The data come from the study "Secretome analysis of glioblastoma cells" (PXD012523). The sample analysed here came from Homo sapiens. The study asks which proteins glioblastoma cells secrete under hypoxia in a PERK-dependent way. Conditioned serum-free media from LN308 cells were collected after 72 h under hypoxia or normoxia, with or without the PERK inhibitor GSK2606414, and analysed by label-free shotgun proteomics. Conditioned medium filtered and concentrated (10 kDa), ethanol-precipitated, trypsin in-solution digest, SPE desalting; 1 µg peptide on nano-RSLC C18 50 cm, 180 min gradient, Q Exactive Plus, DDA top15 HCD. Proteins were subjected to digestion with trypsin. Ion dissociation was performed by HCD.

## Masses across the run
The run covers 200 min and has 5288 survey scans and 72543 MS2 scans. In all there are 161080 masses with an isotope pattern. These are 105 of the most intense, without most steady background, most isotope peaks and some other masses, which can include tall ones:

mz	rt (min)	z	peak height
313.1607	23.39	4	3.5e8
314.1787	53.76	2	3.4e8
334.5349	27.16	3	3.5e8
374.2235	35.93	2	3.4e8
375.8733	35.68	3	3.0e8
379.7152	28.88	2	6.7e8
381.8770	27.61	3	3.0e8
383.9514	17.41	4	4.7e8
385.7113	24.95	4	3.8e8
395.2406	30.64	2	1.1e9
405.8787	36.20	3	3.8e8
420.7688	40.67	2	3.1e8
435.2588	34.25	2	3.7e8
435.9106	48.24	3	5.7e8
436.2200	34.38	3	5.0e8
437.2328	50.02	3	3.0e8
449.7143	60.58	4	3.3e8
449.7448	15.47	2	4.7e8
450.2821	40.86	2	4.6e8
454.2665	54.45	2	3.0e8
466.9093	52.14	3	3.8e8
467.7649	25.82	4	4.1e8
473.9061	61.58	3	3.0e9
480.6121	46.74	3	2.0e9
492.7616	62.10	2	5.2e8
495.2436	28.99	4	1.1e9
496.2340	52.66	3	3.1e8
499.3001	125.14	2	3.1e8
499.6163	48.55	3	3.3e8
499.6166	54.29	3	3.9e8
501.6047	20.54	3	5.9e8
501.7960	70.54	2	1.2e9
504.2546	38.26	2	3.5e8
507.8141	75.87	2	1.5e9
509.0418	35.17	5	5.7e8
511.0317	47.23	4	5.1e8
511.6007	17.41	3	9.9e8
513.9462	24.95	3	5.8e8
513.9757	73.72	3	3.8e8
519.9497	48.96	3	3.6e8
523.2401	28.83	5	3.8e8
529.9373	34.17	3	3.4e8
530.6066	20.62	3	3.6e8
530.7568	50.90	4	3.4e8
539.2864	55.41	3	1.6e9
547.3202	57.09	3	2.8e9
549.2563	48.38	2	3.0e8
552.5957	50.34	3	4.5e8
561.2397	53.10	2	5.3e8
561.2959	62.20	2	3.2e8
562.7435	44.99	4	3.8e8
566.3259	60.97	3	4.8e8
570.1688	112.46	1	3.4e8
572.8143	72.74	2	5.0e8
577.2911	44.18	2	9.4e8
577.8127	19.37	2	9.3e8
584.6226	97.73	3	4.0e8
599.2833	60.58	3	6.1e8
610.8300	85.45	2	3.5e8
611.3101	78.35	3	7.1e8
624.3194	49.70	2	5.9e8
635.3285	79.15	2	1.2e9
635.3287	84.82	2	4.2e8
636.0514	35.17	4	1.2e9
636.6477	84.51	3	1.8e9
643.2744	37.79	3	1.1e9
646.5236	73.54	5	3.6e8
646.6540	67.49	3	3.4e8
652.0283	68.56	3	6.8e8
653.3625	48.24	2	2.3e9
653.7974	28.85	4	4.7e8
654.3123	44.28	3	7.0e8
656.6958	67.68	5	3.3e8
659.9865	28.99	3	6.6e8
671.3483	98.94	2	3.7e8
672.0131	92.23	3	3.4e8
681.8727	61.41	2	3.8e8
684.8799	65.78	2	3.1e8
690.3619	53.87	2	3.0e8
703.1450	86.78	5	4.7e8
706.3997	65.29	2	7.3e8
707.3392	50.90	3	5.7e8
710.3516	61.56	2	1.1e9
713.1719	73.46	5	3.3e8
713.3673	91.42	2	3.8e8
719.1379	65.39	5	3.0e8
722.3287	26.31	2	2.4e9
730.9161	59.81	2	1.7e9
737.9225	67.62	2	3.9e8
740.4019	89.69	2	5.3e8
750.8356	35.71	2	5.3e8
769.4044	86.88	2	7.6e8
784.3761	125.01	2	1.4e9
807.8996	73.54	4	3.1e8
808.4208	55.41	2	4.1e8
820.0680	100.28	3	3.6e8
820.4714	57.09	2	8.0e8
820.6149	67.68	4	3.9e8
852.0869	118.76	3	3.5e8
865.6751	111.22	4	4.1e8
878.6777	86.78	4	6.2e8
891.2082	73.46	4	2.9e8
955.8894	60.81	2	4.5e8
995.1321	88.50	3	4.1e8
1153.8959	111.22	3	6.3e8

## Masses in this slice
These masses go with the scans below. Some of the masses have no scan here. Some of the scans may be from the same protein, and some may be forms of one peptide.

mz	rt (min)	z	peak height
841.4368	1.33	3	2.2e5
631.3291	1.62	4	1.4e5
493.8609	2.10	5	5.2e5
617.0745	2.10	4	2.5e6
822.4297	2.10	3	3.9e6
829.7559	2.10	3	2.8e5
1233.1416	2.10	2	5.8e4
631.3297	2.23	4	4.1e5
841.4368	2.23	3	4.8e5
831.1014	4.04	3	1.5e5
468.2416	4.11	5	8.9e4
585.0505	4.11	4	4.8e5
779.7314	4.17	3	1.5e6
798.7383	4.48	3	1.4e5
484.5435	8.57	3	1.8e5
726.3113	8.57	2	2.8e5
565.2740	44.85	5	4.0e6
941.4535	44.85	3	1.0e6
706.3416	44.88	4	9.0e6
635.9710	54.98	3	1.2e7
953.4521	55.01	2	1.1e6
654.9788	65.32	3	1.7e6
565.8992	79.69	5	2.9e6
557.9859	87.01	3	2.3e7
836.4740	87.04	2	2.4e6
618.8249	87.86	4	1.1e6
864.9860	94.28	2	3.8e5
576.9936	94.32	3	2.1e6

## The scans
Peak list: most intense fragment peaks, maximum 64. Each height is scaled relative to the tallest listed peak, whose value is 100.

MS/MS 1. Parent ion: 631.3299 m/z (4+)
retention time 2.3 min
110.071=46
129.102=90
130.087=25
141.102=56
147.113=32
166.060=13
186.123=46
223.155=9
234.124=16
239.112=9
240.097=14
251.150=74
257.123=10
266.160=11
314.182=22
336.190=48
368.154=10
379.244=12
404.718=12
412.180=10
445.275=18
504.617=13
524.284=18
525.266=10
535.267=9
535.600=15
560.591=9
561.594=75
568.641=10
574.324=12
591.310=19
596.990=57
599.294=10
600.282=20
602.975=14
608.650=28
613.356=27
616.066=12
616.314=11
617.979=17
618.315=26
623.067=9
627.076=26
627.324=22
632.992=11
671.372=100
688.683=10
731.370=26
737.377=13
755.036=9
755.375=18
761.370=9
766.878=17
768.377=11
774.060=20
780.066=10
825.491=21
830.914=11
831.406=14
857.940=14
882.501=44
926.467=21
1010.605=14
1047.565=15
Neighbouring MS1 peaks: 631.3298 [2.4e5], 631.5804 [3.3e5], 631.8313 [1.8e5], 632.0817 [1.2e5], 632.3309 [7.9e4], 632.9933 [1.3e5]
Assigned peaks: 147.11 [y1 +K], 445.28 [y4 +GQL], 574.32 [y5 +E], 671.37 [y6 +P], 336.19 [y6^2], 404.72 [y7^2 +H], 1047.57 [y10 +PAA], 524.28 [y10^2], 314.18 [b2 +K[Carbamidomethyl]Q], 857.94 [b15^2], 926.47 [b16^2 +H], 617.98 [b16^3], 755.04 [b20^3], 129.10 [y1-H2O], 130.09 [y1-NH3], 627.08 [p-NH3^4], 412.18 [internal PEGQ], 525.27 [internal PEGQL], 110.07 [immonium H], 618.32 [b16^3 M+1], 627.32 [p-NH3^4 M+1], 755.38 [b20^3 M+1]
Candidate peptides:
1. K[Carbamidomethyl]QQQQQQQGHKAPAAHPEGQLK, 20%
2. [Carbamidomethyl]-KQQQQQQQGHKAPAAHPEGQLK, 15%
3. something unlisted, 65%
These differ only in where the modification sits.
Protein: Nucleobindin-1 (NUCB1, Q02818), if the peptide is right

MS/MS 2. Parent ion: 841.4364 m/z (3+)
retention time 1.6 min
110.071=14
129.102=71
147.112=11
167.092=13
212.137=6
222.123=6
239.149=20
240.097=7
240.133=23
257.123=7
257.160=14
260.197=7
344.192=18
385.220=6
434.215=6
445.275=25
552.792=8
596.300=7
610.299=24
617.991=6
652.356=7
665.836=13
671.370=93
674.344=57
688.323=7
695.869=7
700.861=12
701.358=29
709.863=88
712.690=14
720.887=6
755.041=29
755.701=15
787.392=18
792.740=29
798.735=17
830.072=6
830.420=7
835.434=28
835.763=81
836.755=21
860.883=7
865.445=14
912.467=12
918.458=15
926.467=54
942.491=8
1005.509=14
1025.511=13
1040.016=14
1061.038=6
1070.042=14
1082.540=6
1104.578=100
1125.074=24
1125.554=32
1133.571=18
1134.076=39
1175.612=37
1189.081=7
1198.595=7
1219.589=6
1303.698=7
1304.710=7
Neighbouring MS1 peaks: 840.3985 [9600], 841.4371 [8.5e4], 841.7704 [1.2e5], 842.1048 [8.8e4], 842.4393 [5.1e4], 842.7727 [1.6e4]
Assigned peaks: 147.11 [y1 +K], 260.20 [y2 +L], 445.28 [y4 +GQ], 671.37 [y6 +PE], 865.45 [y7 +H[Carbamidomethyl]], 1104.58 [y10 +PAA], 552.79 [y10^2], 1175.61 [y11 +A], 1303.70 [y12 +K], 652.36 [y12^2], 720.89 [y13^2 +H], 1005.51 [y18^2], 1133.57 [y20^2 +QQ], 798.74 [y21^3 +Q], 257.16 [b2 +KQ], 385.22 [b3 +Q], 1025.51 [b8], 1082.54 [b9 +G], 1219.59 [b10 +H], 610.30 [b10^2], 674.34 [b11^2 +K], 709.86 [b12^2 +A], 926.47 [b16^2], 129.10 [y1-H2O], 1061.04 [y19-NH3^2], 1189.08 [y21-NH3^2], 239.15 [b2-H2O], 240.13 [b2-NH3], 665.84 [b11-NH3^2], 700.86 [b12-H2O^2], 701.36 [b12-NH3^2], 835.43 [p-H2O^3], 835.76 [p-NH3^3], 257.12 [internal QQ], 434.22 [internal PAAH[Carbamidomethyl]], 110.07 [immonium H], 1134.08 [y20^2 M+1], 1304.71 [y12 M+1]
Candidate peptides:
1. KQQQQQQQGHKAPAAH[Carbamidomethyl]PEGQLK, 90%
Protein: Nucleobindin-1 (NUCB1, Q02818)

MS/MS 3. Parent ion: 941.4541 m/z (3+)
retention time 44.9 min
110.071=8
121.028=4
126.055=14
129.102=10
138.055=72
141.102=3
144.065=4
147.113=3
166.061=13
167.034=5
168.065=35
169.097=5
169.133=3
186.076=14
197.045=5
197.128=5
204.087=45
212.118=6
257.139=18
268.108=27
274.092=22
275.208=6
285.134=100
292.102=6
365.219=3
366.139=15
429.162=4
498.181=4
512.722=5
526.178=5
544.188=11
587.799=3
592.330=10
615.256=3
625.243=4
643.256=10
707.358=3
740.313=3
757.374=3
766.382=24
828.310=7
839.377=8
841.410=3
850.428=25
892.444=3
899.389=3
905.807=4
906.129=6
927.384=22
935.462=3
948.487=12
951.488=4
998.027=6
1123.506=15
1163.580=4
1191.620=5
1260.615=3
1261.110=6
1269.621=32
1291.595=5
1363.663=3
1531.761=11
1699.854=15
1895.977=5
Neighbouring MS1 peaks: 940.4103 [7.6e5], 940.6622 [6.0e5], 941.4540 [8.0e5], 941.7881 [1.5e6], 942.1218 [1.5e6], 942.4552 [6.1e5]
Assigned peaks: 147.11 [y1 +K], 275.21 [y2 +K], 592.33 [y5 +TSE], 707.36 [y6 +D], 935.46 [y8 +EV], 1191.62 [y10 +QK], 1363.66 [y12 +GD], 1531.76 [y14 +PA], 766.38 [y14^2], 1699.85 [y16 +PA], 850.43 [y16^2], 1895.98 [y18 +PV], 948.49 [y18^2], 998.03 [y19^2 +V], 1163.58 [y22^2 +TDD], 1269.62 [y24^2 +PD], 285.13 [b2 +FH], 828.31 [b7], 927.38 [b8 +V], 512.72 [b9^2 +P], 1123.51 [b10 +V], 1291.60 [b12 +PA], 129.10 [y1-H2O], 587.80 [y10-NH3^2], 757.37 [y14-H2O^2], 1260.62 [y24-H2O^2], 1261.11 [y24-NH3^2], 257.14 [a2], 899.39 [a8], 141.10 [internal PA-CO], 169.10 [internal PA], 169.13 [internal VP-CO], 197.13 [internal VP], 365.22 [internal PVPA], 429.16 [internal PDTD], 544.19 [internal PDTDD], 643.26 [internal PDTDDV], 110.07 [immonium H]
Candidate peptides:
1. FHPDTDDVPVPAPAGDQKEVDTSEKK, 99%
Protein: Nucleobindin-1 (NUCB1, Q02818)

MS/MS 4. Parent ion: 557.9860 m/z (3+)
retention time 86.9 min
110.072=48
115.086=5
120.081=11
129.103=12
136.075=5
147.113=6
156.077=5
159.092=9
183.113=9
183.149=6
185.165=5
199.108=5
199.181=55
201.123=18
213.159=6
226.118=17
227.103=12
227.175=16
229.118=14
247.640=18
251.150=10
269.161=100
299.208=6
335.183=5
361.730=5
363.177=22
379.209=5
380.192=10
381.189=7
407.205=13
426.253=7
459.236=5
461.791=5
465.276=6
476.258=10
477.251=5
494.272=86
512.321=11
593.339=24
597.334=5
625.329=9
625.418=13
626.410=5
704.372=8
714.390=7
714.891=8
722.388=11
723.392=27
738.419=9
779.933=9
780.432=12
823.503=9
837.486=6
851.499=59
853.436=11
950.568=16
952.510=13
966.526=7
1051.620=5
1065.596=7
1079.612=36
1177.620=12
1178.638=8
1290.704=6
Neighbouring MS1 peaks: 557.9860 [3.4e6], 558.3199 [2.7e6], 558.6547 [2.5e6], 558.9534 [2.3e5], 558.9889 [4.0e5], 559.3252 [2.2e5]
Assigned peaks: 269.16 [y2 +HL], 494.27 [y4 +PQ], 247.64 [y4^2], 593.34 [y5 +V], 722.39 [y6 +E], 723.39 [y12^2], 779.93 [y13^2 +L], 227.18 [b2 +LL], 512.32 [b4 +ER], 361.73 [b6^2 +LP], 851.50 [b7 +E], 426.25 [b7^2], 950.57 [b8 +V], 1079.61 [b9 +E], 251.15 [y2-H2O], 379.21 [y3-H2O], 380.19 [y3-NH3], 476.26 [y4-H2O], 477.25 [y4-NH3], 704.37 [y6-H2O], 714.39 [y12-H2O^2], 199.18 [a2], 823.50 [a7], 1051.62 [a9], 199.11 [internal PE-CO], 201.12 [internal EV-CO], 226.12 [internal PQ], 227.10 [internal PE], 229.12 [internal EV], 363.18 [internal PQH], 110.07 [immonium H], 714.89 [y12-H2O^2 M+1], 780.43 [y13^2 M+1]
Candidate peptides:
1. LLERLPEVEVPQHL, 99%
Protein: Nucleobindin-1 (NUCB1, Q02818)

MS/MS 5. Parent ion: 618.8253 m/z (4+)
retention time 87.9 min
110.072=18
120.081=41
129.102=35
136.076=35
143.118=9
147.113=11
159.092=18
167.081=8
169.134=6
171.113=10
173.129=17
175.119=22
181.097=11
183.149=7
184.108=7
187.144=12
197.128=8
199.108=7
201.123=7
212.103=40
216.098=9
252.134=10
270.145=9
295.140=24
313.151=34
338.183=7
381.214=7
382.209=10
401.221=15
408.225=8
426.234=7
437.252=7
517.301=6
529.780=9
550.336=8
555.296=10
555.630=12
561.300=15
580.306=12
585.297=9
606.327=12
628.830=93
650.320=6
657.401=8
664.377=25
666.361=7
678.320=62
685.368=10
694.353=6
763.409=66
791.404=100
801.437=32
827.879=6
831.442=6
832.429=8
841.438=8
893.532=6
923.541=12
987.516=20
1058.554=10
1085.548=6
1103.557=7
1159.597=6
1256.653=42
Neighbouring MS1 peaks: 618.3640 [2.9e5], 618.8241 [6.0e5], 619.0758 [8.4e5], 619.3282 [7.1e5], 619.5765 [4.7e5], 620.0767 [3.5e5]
Assigned peaks: 175.12 [y1 +R], 338.18 [y2 +Y], 437.25 [y3 +V], 550.34 [y4 +L], 664.38 [y5 +N], 801.44 [y6 +H], 401.22 [y6^2], 987.52 [y7 +W], 1058.55 [y8 +A], 529.78 [y8^2], 1159.60 [y9 +T], 580.31 [y9^2], 1256.65 [y10 +P], 628.83 [y10^2], 685.37 [y11^2 +L], 841.44 [y14^2 +PNT], 561.30 [y14^3], 678.32 [b6], 791.40 [b7 +L], 1103.56 [b10 +PNT], 763.41 [a7], 143.12 [internal GL-CO], 171.11 [internal GL], 181.10 [internal PT-H2O], 184.11 [internal PN-CO], 199.11 [internal PT], 212.10 [internal PN], 216.10 [internal NT], 252.13 [internal PTA-H2O], 270.15 [internal PTA], 295.14 [internal PNT-H2O], 313.15 [internal PNT], 382.21 [internal GLPN], 426.23 [internal LPNT], 110.07 [immonium H], 136.08 [immonium Y], 159.09 [immonium W]
Candidate peptides:
1. ARETYGLPNTLPTAWHNLVYR, 99%
Protein: Sphingomyelin phosphodiesterase (SMPD1, P17405)

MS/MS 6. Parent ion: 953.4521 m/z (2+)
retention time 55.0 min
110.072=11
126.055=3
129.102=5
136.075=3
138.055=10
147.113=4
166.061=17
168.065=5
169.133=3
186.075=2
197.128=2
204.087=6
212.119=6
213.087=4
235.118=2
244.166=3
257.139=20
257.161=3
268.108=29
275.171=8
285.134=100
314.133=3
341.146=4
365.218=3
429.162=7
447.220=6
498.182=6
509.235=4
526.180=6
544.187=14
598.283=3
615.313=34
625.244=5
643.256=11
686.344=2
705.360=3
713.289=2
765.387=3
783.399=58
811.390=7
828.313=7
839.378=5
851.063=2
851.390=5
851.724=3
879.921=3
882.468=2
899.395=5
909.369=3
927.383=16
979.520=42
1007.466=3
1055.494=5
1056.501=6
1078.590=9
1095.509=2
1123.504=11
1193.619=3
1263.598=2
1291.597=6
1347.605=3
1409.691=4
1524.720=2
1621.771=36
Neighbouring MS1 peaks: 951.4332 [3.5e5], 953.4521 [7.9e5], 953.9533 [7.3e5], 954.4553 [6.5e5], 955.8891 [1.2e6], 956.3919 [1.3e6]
Relative to scan 3, this peptide measures about 916.45 Da lighter. The peaks in common include that scan's b2, b7, b8, b10, b12 and y1. Shifted by that mass: that scan's y10 to 275.17 (y2 here), y12 to 447.22 (y4 here), y14 to 615.31 (y6 here), y16 to 783.40 (y8 here), y18 to 979.52 (y10 here).
Assigned peaks: 147.11 [y1 +K], 275.17 [y2 +Q], 447.22 [y4 +GD], 615.31 [y6 +PA], 686.34 [y7 +A], 783.40 [y8 +P], 882.47 [y9 +V], 979.52 [y10 +P], 1078.59 [y11 +V], 1193.62 [y12 +D], 1409.69 [y14 +TD], 1524.72 [y15 +D], 1621.77 [y16 +P], 811.39 [y16^2], 879.92 [y17^2 +H], 285.13 [b2 +FH], 713.29 [b6], 828.31 [b7 +D], 927.38 [b8 +V], 1123.50 [b10 +PV], 1291.60 [b12 +PA], 129.10 [y1-H2O], 257.16 [y2-H2O], 598.28 [y6-NH3], 765.39 [y8-H2O], 909.37 [b8-H2O], 257.14 [a2], 899.40 [a8], 1095.51 [a10], 1263.60 [a12], 169.13 [internal VP-CO], 197.13 [internal VP], 213.09 [internal PD], 235.12 [internal HP], 314.13 [internal PDT], 341.15 [internal PAGD], 365.22 [internal PVPA], 429.16 [internal PDTD], 509.24 [internal PAPAGD], 544.19 [internal PDTDD], 643.26 [internal PDTDDV], 110.07 [immonium H]
Candidate peptides:
1. FHPDTDDVPVPAPAGDQK, 99%
Protein: Nucleobindin-1 (NUCB1, Q02818)

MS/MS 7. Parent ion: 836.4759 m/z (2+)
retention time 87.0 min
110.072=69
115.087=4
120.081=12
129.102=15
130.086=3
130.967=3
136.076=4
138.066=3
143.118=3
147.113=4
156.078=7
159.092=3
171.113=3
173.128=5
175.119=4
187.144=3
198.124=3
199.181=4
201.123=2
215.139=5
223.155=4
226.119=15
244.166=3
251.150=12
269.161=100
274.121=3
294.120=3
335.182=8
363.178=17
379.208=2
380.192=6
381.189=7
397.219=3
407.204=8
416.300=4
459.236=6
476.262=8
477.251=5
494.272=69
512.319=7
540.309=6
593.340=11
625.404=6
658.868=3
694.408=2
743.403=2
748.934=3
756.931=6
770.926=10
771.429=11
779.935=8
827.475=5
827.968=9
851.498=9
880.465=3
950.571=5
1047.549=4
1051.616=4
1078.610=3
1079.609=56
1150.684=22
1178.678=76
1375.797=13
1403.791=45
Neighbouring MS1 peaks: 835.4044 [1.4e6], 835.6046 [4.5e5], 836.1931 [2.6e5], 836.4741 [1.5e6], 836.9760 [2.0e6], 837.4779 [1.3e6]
Same neutral mass as scan 4, in a different charge state and at about the same time. Recurring here: that scan's b4, b7, b8, b9, y2, y4, y5 and y13^2.
Assigned peaks: 269.16 [y2 +HL], 397.22 [y3 +Q], 494.27 [y4 +P], 593.34 [y5 +V], 1047.55 [y9], 658.87 [y11^2 +RL], 779.94 [y13^2 +LE], 512.32 [b4], 625.40 [b5 +L], 851.50 [b7 +PE], 950.57 [b8 +V], 1079.61 [b9 +E], 540.31 [b9^2], 1178.68 [b10 +V], 1403.79 [b12 +PQ], 770.93 [b13^2 +H], 251.15 [y2-H2O], 379.21 [y3-H2O], 380.19 [y3-NH3], 476.26 [y4-H2O], 199.18 [a2], 1051.62 [a9], 1150.68 [a10], 1375.80 [a12], 827.48 [p-H2O^2], 827.97 [p-NH3^2], 198.12 [internal PQ-CO], 226.12 [internal PQ], 363.18 [internal PQH], 110.07 [immonium H], 771.43 [b13^2 M+1]
Candidate peptides:
1. LLERLPEVEVPQHL, 99%
Protein: Nucleobindin-1 (NUCB1, Q02818)

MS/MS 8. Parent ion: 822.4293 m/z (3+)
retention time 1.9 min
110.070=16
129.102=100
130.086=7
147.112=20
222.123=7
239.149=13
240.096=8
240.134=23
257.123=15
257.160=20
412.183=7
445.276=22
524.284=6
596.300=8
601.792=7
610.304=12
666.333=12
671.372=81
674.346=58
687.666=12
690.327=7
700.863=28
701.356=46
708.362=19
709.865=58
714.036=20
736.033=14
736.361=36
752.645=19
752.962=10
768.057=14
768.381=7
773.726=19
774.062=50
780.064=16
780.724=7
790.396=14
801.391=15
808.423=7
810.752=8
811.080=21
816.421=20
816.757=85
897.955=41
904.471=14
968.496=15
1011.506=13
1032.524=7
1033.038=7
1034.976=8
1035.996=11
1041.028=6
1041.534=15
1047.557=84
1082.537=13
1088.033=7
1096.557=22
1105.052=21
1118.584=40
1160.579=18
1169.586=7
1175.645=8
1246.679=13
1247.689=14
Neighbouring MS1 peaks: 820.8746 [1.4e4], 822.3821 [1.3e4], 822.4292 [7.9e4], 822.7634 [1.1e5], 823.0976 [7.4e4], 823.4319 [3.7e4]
Relative to scan 2, the neutral mass is about 57.02 Da lighter. Recurring here: that scan's b2, b9, b10^2, b11^2, b12^2, y1, y4 and y6. Shifted by that mass, divided by the ion's charge: that scan's b16^2 to 897.96, y7 to 808.42, y10 to 1047.56, y10^2 to 524.28, y11 to 1118.58.
Assigned peaks: 147.11 [y1 +K], 445.28 [y4 +GQL], 671.37 [y6 +PE], 808.42 [y7 +H], 1047.56 [y10 +PAA], 524.28 [y10^2], 1118.58 [y11 +A], 1246.68 [y12 +K], 1041.03 [y19^2], 1105.05 [y20^2 +Q], 257.16 [b2 +KQ], 1082.54 [b9], 610.30 [b10^2 +H], 674.35 [b11^2 +K], 709.87 [b12^2 +A], 897.96 [b16^2], 129.10 [y1-H2O], 130.09 [y1-NH3], 904.47 [y17-NH3^2], 968.50 [y18-NH3^2], 1032.52 [y19-NH3^2], 1096.56 [y20-NH3^2], 1160.58 [y21-NH3^2], 239.15 [b2-H2O], 240.13 [b2-NH3], 601.79 [b10-NH3^2], 700.86 [b12-H2O^2], 701.36 [b12-NH3^2], 816.42 [p-H2O^3], 816.76 [p-NH3^3], 257.12 [internal QQ], 412.18 [internal PEGQ], 110.07 [immonium H], 1041.53 [y19^2 M+1], 1247.69 [y12 M+1]
Candidate peptides:
1. KQQQQQQQGHKAPAAHPEGQLK, 90%
Protein: Nucleobindin-1 (NUCB1, Q02818)

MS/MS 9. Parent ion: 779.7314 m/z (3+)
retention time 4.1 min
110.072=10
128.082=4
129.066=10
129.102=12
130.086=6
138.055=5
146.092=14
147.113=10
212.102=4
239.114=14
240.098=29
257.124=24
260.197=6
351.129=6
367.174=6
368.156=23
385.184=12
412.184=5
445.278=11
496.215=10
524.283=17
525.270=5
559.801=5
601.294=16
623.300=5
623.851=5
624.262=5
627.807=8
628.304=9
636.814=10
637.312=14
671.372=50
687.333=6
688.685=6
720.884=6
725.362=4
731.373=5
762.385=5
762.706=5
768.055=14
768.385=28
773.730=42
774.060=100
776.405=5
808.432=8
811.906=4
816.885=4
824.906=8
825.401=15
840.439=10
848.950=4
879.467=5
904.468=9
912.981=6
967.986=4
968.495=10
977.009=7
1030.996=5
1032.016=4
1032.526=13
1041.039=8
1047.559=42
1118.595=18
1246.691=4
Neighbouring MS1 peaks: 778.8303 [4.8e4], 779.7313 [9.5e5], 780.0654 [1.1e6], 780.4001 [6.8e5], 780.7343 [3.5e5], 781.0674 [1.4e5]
Compared with scan 8, the neutral mass is about 128.09 Da lighter. Recurring here: scan 8's y4, y6, y7, y10, y10^2, y11, y12 and y19^2.
Assigned peaks: 147.11 [y1 +K], 260.20 [y2 +L], 445.28 [y4 +GQ], 671.37 [y6 +PE], 808.43 [y7 +H], 879.47 [y8 +A], 1047.56 [y10 +PA], 524.28 [y10^2], 1118.60 [y11 +A], 559.80 [y11^2], 1246.69 [y12 +K], 623.85 [y12^2], 720.88 [y14^2 +GH], 848.95 [y16^2 +QQ], 912.98 [y17^2 +Q], 977.01 [y18^2 +Q], 1041.04 [y19^2 +Q], 257.12 [b2 +QQ], 385.18 [b3 +Q], 129.10 [y1-H2O], 130.09 [y1-NH3], 776.41 [y15-NH3^2], 840.44 [y16-NH3^2], 904.47 [y17-NH3^2], 968.50 [y18-NH3^2], 1032.53 [y19-NH3^2], 239.11 [b2-H2O], 240.10 [b2-NH3], 367.17 [b3-H2O], 368.16 [b3-NH3], 496.22 [b4-NH3], 601.29 [b10-H2O^2], 636.81 [b11-H2O^2], 637.31 [b11-NH3^2], 824.91 [b15-H2O^2], 825.40 [b15-NH3^2], 1031.00 [b19-NH3^2], 773.73 [p-H2O^3], 774.06 [p-NH3^3], 412.18 [internal PEGQ], 525.27 [internal PEGQL], 110.07 [immonium H]
Candidate peptides:
1. QQQQQQQGHKAPAAHPEGQLK, 99%
Protein: Nucleobindin-1 (NUCB1, Q02818)

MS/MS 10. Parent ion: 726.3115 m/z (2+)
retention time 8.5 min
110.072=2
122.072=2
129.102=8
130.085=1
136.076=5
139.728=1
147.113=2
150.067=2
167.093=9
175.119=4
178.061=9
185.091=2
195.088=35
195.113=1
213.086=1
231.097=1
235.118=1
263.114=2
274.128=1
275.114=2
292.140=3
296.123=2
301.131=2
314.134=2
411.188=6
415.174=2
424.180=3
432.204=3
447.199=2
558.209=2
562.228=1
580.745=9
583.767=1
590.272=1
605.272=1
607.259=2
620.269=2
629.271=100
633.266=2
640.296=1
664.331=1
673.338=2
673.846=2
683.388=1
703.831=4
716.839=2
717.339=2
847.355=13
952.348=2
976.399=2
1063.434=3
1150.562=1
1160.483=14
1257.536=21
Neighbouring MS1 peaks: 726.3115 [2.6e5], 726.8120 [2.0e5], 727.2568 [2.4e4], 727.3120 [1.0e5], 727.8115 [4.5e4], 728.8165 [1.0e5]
Assigned peaks: 175.12 [y1 +R], 432.20 [y3 +PC[Carbamidomethyl]], 590.27 [y5 +GT], 847.36 [y7 +PC[Carbamidomethyl]], 424.18 [y7^2], 976.40 [y8 +E], 1063.43 [y9 +S], 1160.48 [y10 +P], 580.75 [y10^2], 1257.54 [y11 +P], 629.27 [y11^2], 195.09 [b2 +GH], 292.14 [b3 +P], 605.27 [b6 +PSE], 415.17 [y3-NH3], 620.27 [y11-H2O^2], 274.13 [b3-H2O], 167.09 [a2], 185.09 [internal PS], 195.11 [internal PP], 235.12 [internal HP], 296.12 [internal PSE-H2O], 314.13 [internal PSE], 411.19 [internal PPSE], 110.07 [immonium H]
Candidate peptides:
1. GHPPSEPC[Carbamidomethyl]GTPC[Carbamidomethyl]R, 99%
Protein: Sphingomyelin phosphodiesterase (SMPD1, P17405)

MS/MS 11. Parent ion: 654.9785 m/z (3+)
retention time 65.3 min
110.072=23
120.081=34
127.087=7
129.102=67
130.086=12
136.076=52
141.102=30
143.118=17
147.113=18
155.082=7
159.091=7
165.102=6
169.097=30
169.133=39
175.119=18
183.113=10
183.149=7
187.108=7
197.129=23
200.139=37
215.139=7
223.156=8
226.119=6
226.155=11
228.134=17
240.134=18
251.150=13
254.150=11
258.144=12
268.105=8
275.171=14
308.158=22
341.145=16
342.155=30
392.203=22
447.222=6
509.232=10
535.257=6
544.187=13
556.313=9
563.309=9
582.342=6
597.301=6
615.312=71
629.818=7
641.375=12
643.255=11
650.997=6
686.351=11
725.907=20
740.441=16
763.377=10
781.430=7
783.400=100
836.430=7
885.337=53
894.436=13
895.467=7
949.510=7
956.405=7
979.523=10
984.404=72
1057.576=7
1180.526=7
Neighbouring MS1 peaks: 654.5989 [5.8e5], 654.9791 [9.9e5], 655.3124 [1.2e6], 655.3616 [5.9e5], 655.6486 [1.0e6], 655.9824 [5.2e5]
Assigned peaks: 147.11 [y1 +K], 275.17 [y2 +Q], 447.22 [y4 +GD], 615.31 [y6 +PA], 308.16 [y6^2], 686.35 [y7 +A], 783.40 [y8 +P], 392.20 [y8^2], 979.52 [y10 +PV], 342.16 [b2 +[Carbamidomethyl]-FH], 885.34 [b7], 984.40 [b8 +V], 1180.53 [b10 +PV], 129.10 [y1-H2O], 130.09 [y1-NH3], 258.14 [y2-NH3], 956.41 [a8], 141.10 [internal PA-CO], 169.10 [internal PA], 169.13 [internal VP-CO], 197.13 [internal VP], 226.12 [internal PAG], 240.13 [internal APA], 341.15 [internal PAGD], 509.23 [internal PAPAGD], 544.19 [internal PDTDD], 643.26 [internal PDTDDV], 110.07 [immonium H], 120.08 [immonium F]
Candidate peptides:
1. [Carbamidomethyl]-FHPDTDDVPVPAPAGDQK, 40%
2. FH[Carbamidomethyl]PDTDDVPVPAPAGDQK, 35%
3. something unlisted, 25%
These differ only in where the modification sits.
Protein: Nucleobindin-1 (NUCB1, Q02818), if the peptide is right

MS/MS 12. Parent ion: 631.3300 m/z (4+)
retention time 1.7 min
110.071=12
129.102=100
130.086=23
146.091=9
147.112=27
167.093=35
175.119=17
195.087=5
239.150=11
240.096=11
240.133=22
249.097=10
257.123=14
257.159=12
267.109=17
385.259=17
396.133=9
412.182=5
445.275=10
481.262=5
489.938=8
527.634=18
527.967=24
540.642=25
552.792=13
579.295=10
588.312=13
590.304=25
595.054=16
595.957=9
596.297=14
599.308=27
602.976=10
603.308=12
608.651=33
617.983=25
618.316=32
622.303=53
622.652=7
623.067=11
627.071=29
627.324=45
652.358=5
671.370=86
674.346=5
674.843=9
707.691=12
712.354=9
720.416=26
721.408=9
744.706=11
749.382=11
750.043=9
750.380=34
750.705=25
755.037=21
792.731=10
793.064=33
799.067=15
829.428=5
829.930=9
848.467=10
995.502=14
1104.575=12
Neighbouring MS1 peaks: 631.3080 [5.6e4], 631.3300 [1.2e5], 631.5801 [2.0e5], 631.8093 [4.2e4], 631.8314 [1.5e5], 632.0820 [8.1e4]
Assigned peaks: 147.11 [y1 +K], 445.28 [y4 +GQL], 671.37 [y6 +PE], 1104.58 [y10], 552.79 [y10^2], 588.31 [y11^2 +A], 652.36 [y12^2 +K], 599.31 [y21^4], 257.16 [b2 +KQ], 674.35 [b11^2], 829.43 [b15^2], 617.98 [b16^3 +H[Carbamidomethyl]], 712.35 [b19^3 +PEG], 755.04 [b20^3 +Q], 792.73 [b21^3 +L], 129.10 [y1-H2O], 130.09 [y1-NH3], 239.15 [b2-H2O], 240.13 [b2-NH3], 749.38 [b13-H2O^2], 627.07 [p-NH3^4], 412.18 [internal PEGQ], 110.07 [immonium H], 618.32 [b16^3 M+1], 627.32 [p-NH3^4 M+1], 829.93 [b15^2 M+1]
Candidate peptides:
1. KQQQQQQQGHKAPAAH[Carbamidomethyl]PEGQLK, 40%
2. something unlisted, 60%
Protein: Nucleobindin-1 (NUCB1, Q02818), if the peptide is right

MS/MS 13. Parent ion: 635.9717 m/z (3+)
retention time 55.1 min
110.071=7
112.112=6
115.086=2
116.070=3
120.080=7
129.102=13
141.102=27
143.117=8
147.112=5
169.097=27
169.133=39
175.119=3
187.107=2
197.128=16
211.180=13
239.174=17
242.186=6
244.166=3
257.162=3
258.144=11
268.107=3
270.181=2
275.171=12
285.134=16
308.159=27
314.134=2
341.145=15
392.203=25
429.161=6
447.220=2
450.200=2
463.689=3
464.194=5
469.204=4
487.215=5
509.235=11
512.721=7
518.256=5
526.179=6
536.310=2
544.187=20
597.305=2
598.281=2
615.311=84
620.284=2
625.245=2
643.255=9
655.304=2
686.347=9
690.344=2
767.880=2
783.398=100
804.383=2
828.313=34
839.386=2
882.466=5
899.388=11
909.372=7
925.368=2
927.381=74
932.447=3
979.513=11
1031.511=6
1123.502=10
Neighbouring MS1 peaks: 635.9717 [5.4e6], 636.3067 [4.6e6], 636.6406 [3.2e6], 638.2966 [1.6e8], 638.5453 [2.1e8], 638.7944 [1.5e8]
The same neutral mass as scan 6, at another charge and at about the same time. Shared peaks include scan 6's y1, y2, y4, y6, y7, y8, y9 and y10.
Assigned peaks: 147.11 [y1 +K], 275.17 [y2 +Q], 447.22 [y4 +GD], 518.26 [y5 +A], 615.31 [y6 +P], 308.16 [y6^2], 686.35 [y7 +A], 783.40 [y8 +P], 392.20 [y8^2], 882.47 [y9 +V], 979.51 [y10 +P], 597.31 [y12^2 +DV], 285.13 [b2 +FH], 828.31 [b7], 927.38 [b8 +V], 464.19 [b8^2], 512.72 [b9^2 +P], 1123.50 [b10 +V], 129.10 [y1-H2O], 257.16 [y2-H2O], 258.14 [y2-NH3], 598.28 [y6-NH3], 909.37 [b8-H2O], 899.39 [a8], 141.10 [internal PA-CO], 169.10 [internal PA], 169.13 [internal VP-CO], 197.13 [internal VP], 314.13 [internal PDT], 341.15 [internal PAGD], 429.16 [internal PDTD], 469.20 [internal PAGDQ], 509.24 [internal PAPAGD], 544.19 [internal PDTDD], 643.26 [internal PDTDDV], 110.07 [immonium H], 120.08 [immonium F]
Candidate peptides:
1. FHPDTDDVPVPAPAGDQK, 99%
Protein: Nucleobindin-1 (NUCB1, Q02818)

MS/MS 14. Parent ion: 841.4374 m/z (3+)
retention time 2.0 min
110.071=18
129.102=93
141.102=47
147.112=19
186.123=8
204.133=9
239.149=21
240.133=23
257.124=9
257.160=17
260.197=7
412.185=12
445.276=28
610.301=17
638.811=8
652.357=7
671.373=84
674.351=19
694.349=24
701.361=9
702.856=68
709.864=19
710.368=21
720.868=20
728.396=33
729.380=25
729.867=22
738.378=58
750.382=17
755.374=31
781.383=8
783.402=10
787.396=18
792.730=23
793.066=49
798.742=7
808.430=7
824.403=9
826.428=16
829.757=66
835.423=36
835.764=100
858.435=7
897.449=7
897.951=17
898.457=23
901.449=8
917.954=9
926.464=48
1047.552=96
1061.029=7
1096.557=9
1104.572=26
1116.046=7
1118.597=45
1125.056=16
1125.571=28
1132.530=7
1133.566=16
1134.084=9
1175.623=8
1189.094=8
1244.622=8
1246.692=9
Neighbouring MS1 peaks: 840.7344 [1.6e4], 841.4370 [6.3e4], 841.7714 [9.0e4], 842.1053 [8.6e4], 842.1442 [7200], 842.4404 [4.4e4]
Assigned peaks: 147.11 [y1 +K], 260.20 [y2 +L], 445.28 [y4 +GQ], 671.37 [y6 +PE], 808.43 [y7 +H], 1047.55 [y10 +PAA], 1118.60 [y11 +A], 1246.69 [y12 +K], 1133.57 [y20^2], 257.16 [b2 +KQ], 897.45 [b7], 638.81 [b10^2 +QGH[Carbamidomethyl]], 702.86 [b11^2 +K], 738.38 [b12^2 +A], 926.46 [b16^2], 129.10 [y1-H2O], 1061.03 [y19-NH3^2], 1125.06 [y20-NH3^2], 1189.09 [y21-NH3^2], 239.15 [b2-H2O], 240.13 [b2-NH3], 694.35 [b11-NH3^2], 729.38 [b12-H2O^2], 729.87 [b12-NH3^2], 917.95 [b16-NH3^2], 835.42 [p-H2O^3], 835.76 [p-NH3^3], 257.12 [internal QQ], 110.07 [immonium H]
Candidate peptides:
1. KQQQQQQQGH[Carbamidomethyl]KAPAAHPEGQLK, 25%
2. KQQQQQQQGHK[Carbamidomethyl]APAAHPEGQLK, 10%
3. something unlisted, 65%
These differ only in where the modification sits.
Protein: Nucleobindin-1 (NUCB1, Q02818), if the peptide is right

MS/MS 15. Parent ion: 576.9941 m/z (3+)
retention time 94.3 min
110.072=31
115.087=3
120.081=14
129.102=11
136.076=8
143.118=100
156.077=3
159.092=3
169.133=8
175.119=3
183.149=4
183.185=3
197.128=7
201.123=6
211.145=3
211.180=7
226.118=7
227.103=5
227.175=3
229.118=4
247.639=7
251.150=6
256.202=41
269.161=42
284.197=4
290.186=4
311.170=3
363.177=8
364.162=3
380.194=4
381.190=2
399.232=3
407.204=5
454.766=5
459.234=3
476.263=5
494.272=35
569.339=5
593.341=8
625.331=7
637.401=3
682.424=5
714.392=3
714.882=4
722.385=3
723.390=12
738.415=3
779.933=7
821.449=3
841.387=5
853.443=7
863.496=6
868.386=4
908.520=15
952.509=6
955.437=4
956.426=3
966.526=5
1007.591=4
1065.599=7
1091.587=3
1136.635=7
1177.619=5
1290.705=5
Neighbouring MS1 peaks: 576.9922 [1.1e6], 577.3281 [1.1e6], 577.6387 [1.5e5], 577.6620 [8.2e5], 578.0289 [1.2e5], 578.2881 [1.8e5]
Compared with scan 7, the neutral mass is about 57.02 Da heavier. The peaks in common include scan 7's y2, y4, y5 and y13^2. Moved by the same mass: that scan's b4 to 569.34, b5 to 682.42, b7 to 908.52, b8 to 1007.59, b9 to 1136.64.
Assigned peaks: 269.16 [y2 +HL], 494.27 [y4 +PQ], 247.64 [y4^2], 593.34 [y5 +V], 722.39 [y6 +E], 821.45 [y7 +V], 723.39 [y12^2], 779.93 [y13^2 +L], 284.20 [b2 +[Carbamidomethyl]-LL], 569.34 [b4 +ER], 682.42 [b5 +L], 908.52 [b7 +PE], 454.77 [b7^2], 1007.59 [b8 +V], 1136.64 [b9 +E], 251.15 [y2-H2O], 380.19 [y3-NH3], 476.26 [y4-H2O], 714.39 [y12-H2O^2], 714.88 [y12-NH3^2], 143.12 [a1], 256.20 [a2], 169.13 [internal VP-CO], 183.15 [internal LP-CO], 197.13 [internal VP], 201.12 [internal EV-CO], 211.15 [internal LP], 226.12 [internal PQ], 227.10 [internal PE], 229.12 [internal EV], 363.18 [internal PQH], 399.23 [internal LER], 110.07 [immonium H]
Candidate peptides:
1. [Carbamidomethyl]-LLERLPEVEVPQHL, 85%
2. something unlisted, 15%
Protein: Nucleobindin-1 (NUCB1, Q02818)

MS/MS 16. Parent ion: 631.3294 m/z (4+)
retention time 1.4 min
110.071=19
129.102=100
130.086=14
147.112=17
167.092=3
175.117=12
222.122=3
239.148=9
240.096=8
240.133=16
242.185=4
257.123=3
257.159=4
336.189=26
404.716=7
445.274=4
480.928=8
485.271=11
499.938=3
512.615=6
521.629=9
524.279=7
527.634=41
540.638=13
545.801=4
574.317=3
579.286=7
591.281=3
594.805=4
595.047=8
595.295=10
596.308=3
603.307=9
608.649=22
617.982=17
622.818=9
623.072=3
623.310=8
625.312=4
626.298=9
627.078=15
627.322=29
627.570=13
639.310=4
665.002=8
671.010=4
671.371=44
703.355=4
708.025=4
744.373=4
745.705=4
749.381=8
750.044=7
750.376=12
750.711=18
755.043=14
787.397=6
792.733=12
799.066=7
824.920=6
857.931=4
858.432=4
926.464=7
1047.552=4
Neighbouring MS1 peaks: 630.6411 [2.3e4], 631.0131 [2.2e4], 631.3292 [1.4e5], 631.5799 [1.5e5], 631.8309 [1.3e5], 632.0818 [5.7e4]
Assigned peaks: 147.11 [y1 +K], 445.27 [y4 +GQL], 574.32 [y5 +E], 671.37 [y6 +P], 336.19 [y6^2], 404.72 [y7^2 +H], 1047.55 [y10 +PAA], 524.28 [y10^2], 480.93 [y13^3 +H[Carbamidomethyl]KA], 499.94 [y14^3 +G], 257.16 [b2 +KQ], 857.93 [b15^2], 926.46 [b16^2 +H], 617.98 [b16^3], 755.04 [b20^3], 792.73 [b21^3 +L], 129.10 [y1-H2O], 130.09 [y1-NH3], 242.19 [y2-H2O], 239.15 [b2-H2O], 240.13 [b2-NH3], 627.08 [p-NH3^4], 110.07 [immonium H], 858.43 [b15^2 M+1]
Candidate peptides:
1. KQQQQQQQGH[Carbamidomethyl]KAPAAHPEGQLK, 30%
2. KQQQQQQQGHK[Carbamidomethyl]APAAHPEGQLK, 10%
3. something unlisted, 60%
These differ only in where the modification sits.
Protein: Nucleobindin-1 (NUCB1, Q02818), if the peptide is right

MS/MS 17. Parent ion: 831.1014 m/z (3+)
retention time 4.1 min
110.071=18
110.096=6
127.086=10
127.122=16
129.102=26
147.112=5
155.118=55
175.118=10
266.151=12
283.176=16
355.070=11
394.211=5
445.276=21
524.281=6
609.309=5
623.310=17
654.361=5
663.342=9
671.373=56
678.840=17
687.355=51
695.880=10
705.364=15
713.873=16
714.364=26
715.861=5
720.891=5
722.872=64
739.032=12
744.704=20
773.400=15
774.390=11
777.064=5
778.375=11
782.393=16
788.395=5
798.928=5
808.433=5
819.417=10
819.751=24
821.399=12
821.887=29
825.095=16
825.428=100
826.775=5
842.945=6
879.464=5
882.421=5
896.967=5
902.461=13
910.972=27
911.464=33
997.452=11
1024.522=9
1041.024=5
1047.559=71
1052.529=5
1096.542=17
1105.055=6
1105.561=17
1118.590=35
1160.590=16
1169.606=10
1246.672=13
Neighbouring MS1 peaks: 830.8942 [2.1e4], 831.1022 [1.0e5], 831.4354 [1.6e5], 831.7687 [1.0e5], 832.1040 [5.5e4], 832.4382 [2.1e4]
Against scan 8, the neutral mass is about 26.02 Da heavier. Recurring here: that scan's y6, y7, y10, y10^2, y11, y12, y19^2 and y20^2. Moved by the same mass, divided by the ion's charge: scan 8's b2 to 283.18, b10^2 to 623.31, b11^2 to 687.36, b12^2 to 722.87, b16^2 to 910.97.
Assigned peaks: 147.11 [y1 +K], 445.28 [y4 +GQL], 671.37 [y6 +PE], 808.43 [y7 +H], 879.46 [y8 +A], 1047.56 [y10 +PA], 524.28 [y10^2], 1118.59 [y11 +A], 1246.67 [y12 +K], 720.89 [y14^2 +GH], 1041.02 [y19^2], 1105.06 [y20^2 +Q], 155.12 [b1 +[Delta:H(2)C(2)]-K], 283.18 [b2 +Q], 623.31 [b10^2], 687.36 [b11^2 +K], 722.87 [b12^2 +A], 910.97 [b16^2], 1052.53 [b19^2 +PEG], 129.10 [y1-H2O], 1096.54 [y20-NH3^2], 1160.59 [y21-NH3^2], 266.15 [b2-NH3], 394.21 [b3-NH3], 778.38 [b6-NH3], 678.84 [b11-NH3^2], 713.87 [b12-H2O^2], 714.36 [b12-NH3^2], 902.46 [b16-NH3^2], 127.12 [a1], 825.10 [p-H2O^3], 825.43 [p-NH3^3], 110.07 [immonium H]
Candidate peptides:
1. [Delta:H(2)C(2)]-KQQQQQQQGHKAPAAHPEGQLK, 75%
2. something unlisted, 25%
Protein: Nucleobindin-1 (NUCB1, Q02818), if the peptide is right

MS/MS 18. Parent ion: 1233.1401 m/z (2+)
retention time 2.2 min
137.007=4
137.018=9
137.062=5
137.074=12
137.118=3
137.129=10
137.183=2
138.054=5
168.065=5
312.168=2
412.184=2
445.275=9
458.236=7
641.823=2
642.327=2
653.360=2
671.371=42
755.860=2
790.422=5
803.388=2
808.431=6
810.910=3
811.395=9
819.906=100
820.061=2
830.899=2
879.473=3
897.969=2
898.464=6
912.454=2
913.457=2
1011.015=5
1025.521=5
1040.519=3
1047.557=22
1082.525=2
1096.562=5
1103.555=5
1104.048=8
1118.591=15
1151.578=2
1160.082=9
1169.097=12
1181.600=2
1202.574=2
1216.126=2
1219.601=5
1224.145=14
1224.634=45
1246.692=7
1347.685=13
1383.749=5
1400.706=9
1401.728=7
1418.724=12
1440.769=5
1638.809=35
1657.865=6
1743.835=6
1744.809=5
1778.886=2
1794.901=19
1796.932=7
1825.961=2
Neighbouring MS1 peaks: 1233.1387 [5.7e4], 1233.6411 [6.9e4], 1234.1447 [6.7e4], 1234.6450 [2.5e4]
The same neutral mass as scan 8, at another charge and at about the same time. The peaks in common include that scan's b9, b16^2, y4, y6, y7, y10, y11 and y12.
Assigned peaks: 445.28 [y4], 671.37 [y6 +PE], 808.43 [y7 +H], 879.47 [y8 +A], 1047.56 [y10 +PA], 1118.59 [y11 +A], 1246.69 [y12 +K], 1383.75 [y13 +H], 1440.77 [y14 +G], 1169.10 [y21^2], 1025.52 [b8], 1082.53 [b9 +G], 1219.60 [b10 +H], 1347.69 [b11 +K], 1418.72 [b12 +A], 1657.87 [b15 +PAA], 1794.90 [b16 +H], 897.97 [b16^2], 1011.02 [b18^2 +PE], 1103.56 [b20^2 +GQ], 1160.08 [b21^2 +L], 653.36 [y6-H2O], 790.42 [y7-H2O], 1096.56 [y20-NH3^2], 1202.57 [b10-NH3], 1400.71 [b12-H2O], 1151.58 [b21-NH3^2], 1224.15 [p-H2O^2], 1224.63 [p-NH3^2], 412.18 [internal PEGQ], 1104.05 [b20^2 M+1]
Candidate peptides:
1. KQQQQQQQGHKAPAAHPEGQLK, 99%
Protein: Nucleobindin-1 (NUCB1, Q02818)

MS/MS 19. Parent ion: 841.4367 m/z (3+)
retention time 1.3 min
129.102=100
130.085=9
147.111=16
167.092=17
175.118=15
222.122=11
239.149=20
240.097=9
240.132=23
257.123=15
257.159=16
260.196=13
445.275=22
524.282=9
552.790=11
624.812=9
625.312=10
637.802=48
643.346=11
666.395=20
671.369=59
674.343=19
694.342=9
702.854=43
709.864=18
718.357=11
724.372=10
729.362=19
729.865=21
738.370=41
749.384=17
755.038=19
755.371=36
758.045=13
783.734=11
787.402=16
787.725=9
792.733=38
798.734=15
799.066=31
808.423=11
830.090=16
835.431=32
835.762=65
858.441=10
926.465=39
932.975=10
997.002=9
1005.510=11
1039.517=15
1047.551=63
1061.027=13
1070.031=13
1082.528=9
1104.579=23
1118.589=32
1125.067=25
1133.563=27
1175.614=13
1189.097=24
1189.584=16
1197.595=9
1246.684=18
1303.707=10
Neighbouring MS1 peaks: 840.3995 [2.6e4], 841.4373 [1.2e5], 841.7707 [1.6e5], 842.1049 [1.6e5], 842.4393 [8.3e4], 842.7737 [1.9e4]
Same precursor as scan 2 and at about the same time. A modification may sit on another residue here, which would move the fragments between the two sites. Recurring here: that scan's b16^2, y1, y2, y4, y6, y18^2, y20^2 and y21^3.
Assigned peaks: 147.11 [y1 +K], 260.20 [y2 +L], 445.28 [y4 +GQ], 671.37 [y6 +PE], 808.42 [y7 +H], 1047.55 [y10 +PAA], 524.28 [y10^2], 1118.59 [y11 +A], 1246.68 [y12 +K], 1005.51 [y18^2], 1133.56 [y20^2 +QQ], 1197.60 [y21^2 +Q], 798.73 [y21^3], 257.16 [b2 +KQ], 1082.53 [b9], 702.85 [b11^2 +H[Carbamidomethyl]K], 738.37 [b12^2 +A], 926.47 [b16^2], 1039.52 [b18^2 +PE], 129.10 [y1-H2O], 130.09 [y1-NH3], 932.98 [y17-NH3^2], 997.00 [y18-NH3^2], 1061.03 [y19-NH3^2], 1125.07 [y20-NH3^2], 1189.10 [y21-NH3^2], 239.15 [b2-H2O], 240.13 [b2-NH3], 694.34 [b11-NH3^2], 729.36 [b12-H2O^2], 729.87 [b12-NH3^2], 835.43 [p-H2O^3], 835.76 [p-NH3^3], 257.12 [internal QQ], 799.07 [y21^3 M+1]
Candidate peptides:
1. KQQQQQQQGH[Carbamidomethyl]KAPAAHPEGQLK, 60%
2. KQQQQQQQGHK[Carbamidomethyl]APAAHPEGQLK, 15%
3. something unlisted, 25%
These differ only in where the modification sits.
Protein: Nucleobindin-1 (NUCB1, Q02818), if the peptide is right

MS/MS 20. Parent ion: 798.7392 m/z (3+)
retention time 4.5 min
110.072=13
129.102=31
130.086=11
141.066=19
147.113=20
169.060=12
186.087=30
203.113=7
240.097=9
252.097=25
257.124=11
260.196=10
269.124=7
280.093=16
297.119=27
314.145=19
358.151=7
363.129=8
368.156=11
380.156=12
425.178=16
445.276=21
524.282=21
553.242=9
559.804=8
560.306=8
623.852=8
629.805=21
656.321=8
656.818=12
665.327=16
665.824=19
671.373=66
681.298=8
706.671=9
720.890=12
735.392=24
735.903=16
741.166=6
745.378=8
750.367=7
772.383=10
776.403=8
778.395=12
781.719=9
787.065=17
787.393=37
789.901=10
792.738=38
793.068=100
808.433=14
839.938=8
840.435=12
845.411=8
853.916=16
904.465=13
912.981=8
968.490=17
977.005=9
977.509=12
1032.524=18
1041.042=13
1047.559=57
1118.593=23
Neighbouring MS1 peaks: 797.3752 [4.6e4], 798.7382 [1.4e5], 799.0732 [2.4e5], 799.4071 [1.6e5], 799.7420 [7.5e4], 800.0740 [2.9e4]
Assigned peaks: 147.11 [y1 +K], 260.20 [y2 +L], 445.28 [y4 +GQ], 671.37 [y6 +PE], 808.43 [y7 +H], 1047.56 [y10 +PAA], 524.28 [y10^2], 1118.59 [y11 +A], 559.80 [y11^2], 623.85 [y12^2 +K], 720.89 [y14^2 +GH], 912.98 [y17^2 +QQQ], 977.01 [y18^2 +Q], 1041.04 [y19^2 +Q], 186.09 [b1 +[Carbamidomethyl]-Q], 314.15 [b2 +Q], 129.10 [y1-H2O], 130.09 [y1-NH3], 776.40 [y15-NH3^2], 839.94 [y16-H2O^2], 840.44 [y16-NH3^2], 904.47 [y17-NH3^2], 968.49 [y18-NH3^2], 1032.52 [y19-NH3^2], 297.12 [b2-NH3], 425.18 [b3-NH3], 553.24 [b4-NH3], 681.30 [b5-NH3], 629.81 [b10-H2O^2], 665.33 [b11-H2O^2], 665.82 [b11-NH3^2], 853.92 [b15-NH3^2], 792.74 [p-H2O^3], 793.07 [p-NH3^3], 257.12 [internal QQ], 110.07 [immonium H], 560.31 [y11^2 M+1], 977.51 [y18^2 M+1]
Candidate peptides:
1. [Carbamidomethyl]-QQQQQQQGHKAPAAHPEGQLK, 45%
2. something unlisted, 55%
Protein: Nucleobindin-1 (NUCB1, Q02818), if the peptide is right

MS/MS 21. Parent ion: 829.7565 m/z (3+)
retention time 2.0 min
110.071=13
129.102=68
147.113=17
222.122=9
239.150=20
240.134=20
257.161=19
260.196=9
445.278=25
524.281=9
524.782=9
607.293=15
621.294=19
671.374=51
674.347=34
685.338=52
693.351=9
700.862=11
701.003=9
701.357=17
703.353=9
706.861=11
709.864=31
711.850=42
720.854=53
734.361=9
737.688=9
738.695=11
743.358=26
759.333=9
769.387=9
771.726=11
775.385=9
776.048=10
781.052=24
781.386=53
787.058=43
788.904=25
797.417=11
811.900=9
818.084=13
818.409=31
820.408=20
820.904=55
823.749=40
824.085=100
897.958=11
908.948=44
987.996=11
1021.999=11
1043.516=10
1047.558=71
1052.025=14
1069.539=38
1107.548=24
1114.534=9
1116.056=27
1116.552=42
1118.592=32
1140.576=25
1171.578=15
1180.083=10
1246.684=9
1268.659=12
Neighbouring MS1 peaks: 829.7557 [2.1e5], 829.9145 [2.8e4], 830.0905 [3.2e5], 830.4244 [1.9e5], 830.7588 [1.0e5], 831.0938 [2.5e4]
Assigned peaks: no assignments
Candidate peptides: unknown

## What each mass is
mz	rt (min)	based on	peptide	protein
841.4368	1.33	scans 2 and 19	KQQQQQQQGHKAPAAH[Carbamidomethyl]PEGQLK	NUCB1
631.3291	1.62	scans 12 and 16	KQQQQQQQGHKAPAAH[Carbamidomethyl]PEGQLK (only a guess)	NUCB1, if the peptide is right
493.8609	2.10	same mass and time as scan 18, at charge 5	KQQQQQQQGHKAPAAHPEGQLK	NUCB1
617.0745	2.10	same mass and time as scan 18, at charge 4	KQQQQQQQGHKAPAAHPEGQLK	NUCB1
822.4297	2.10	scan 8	KQQQQQQQGHKAPAAHPEGQLK	NUCB1
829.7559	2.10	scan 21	unlabelled	-
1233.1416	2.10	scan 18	KQQQQQQQGHKAPAAHPEGQLK	NUCB1
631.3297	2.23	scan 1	K[Carbamidomethyl]QQQQQQQGHKAPAAHPEGQLK (only a guess)	NUCB1, if the peptide is right
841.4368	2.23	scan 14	KQQQQQQQGH[Carbamidomethyl]KAPAAHPEGQLK (only a guess)	NUCB1, if the peptide is right
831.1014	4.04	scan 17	[Delta:H(2)C(2)]-KQQQQQQQGHKAPAAHPEGQLK (uncertain)	NUCB1, if the peptide is right
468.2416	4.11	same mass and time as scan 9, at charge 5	QQQQQQQGHKAPAAHPEGQLK	NUCB1
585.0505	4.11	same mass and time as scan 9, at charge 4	QQQQQQQGHKAPAAHPEGQLK	NUCB1
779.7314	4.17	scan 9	QQQQQQQGHKAPAAHPEGQLK	NUCB1
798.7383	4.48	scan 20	[Carbamidomethyl]-QQQQQQQGHKAPAAHPEGQLK (only a guess)	NUCB1, if the peptide is right
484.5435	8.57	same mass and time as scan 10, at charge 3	GHPPSEPC[Carbamidomethyl]GTPC[Carbamidomethyl]R	SMPD1
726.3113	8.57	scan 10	GHPPSEPC[Carbamidomethyl]GTPC[Carbamidomethyl]R	SMPD1
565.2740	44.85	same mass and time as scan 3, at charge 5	FHPDTDDVPVPAPAGDQKEVDTSEKK	NUCB1
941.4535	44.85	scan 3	FHPDTDDVPVPAPAGDQKEVDTSEKK	NUCB1
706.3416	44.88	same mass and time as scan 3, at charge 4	FHPDTDDVPVPAPAGDQKEVDTSEKK	NUCB1
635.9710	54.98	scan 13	FHPDTDDVPVPAPAGDQK	NUCB1
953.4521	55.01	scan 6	FHPDTDDVPVPAPAGDQK	NUCB1
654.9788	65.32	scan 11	[Carbamidomethyl]-FHPDTDDVPVPAPAGDQK (only a guess)	NUCB1, if the peptide is right
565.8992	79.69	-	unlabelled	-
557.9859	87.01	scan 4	LLERLPEVEVPQHL	NUCB1
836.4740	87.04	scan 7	LLERLPEVEVPQHL	NUCB1
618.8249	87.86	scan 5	ARETYGLPNTLPTAWHNLVYR	SMPD1
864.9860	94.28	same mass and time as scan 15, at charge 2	[Carbamidomethyl]-LLERLPEVEVPQHL	NUCB1
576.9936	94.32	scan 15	[Carbamidomethyl]-LLERLPEVEVPQHL	NUCB1

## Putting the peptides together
- Scans 2, 3, 4, 6, 7, 8, 9, 13, 15 and 18: 5 peptides of Nucleobindin-1 (NUCB1, Q02818). These scans cover residues 400-461 of its 461 residues. Scans 1, 11, 12, 14, 16, 17, 19 and 20 may belong here too.
- Scans 5 and 10: 2 peptides of Sphingomyelin phosphodiesterase (SMPD1, P17405). These scans cover residues 541-561 and 579-591 of its 631 residues.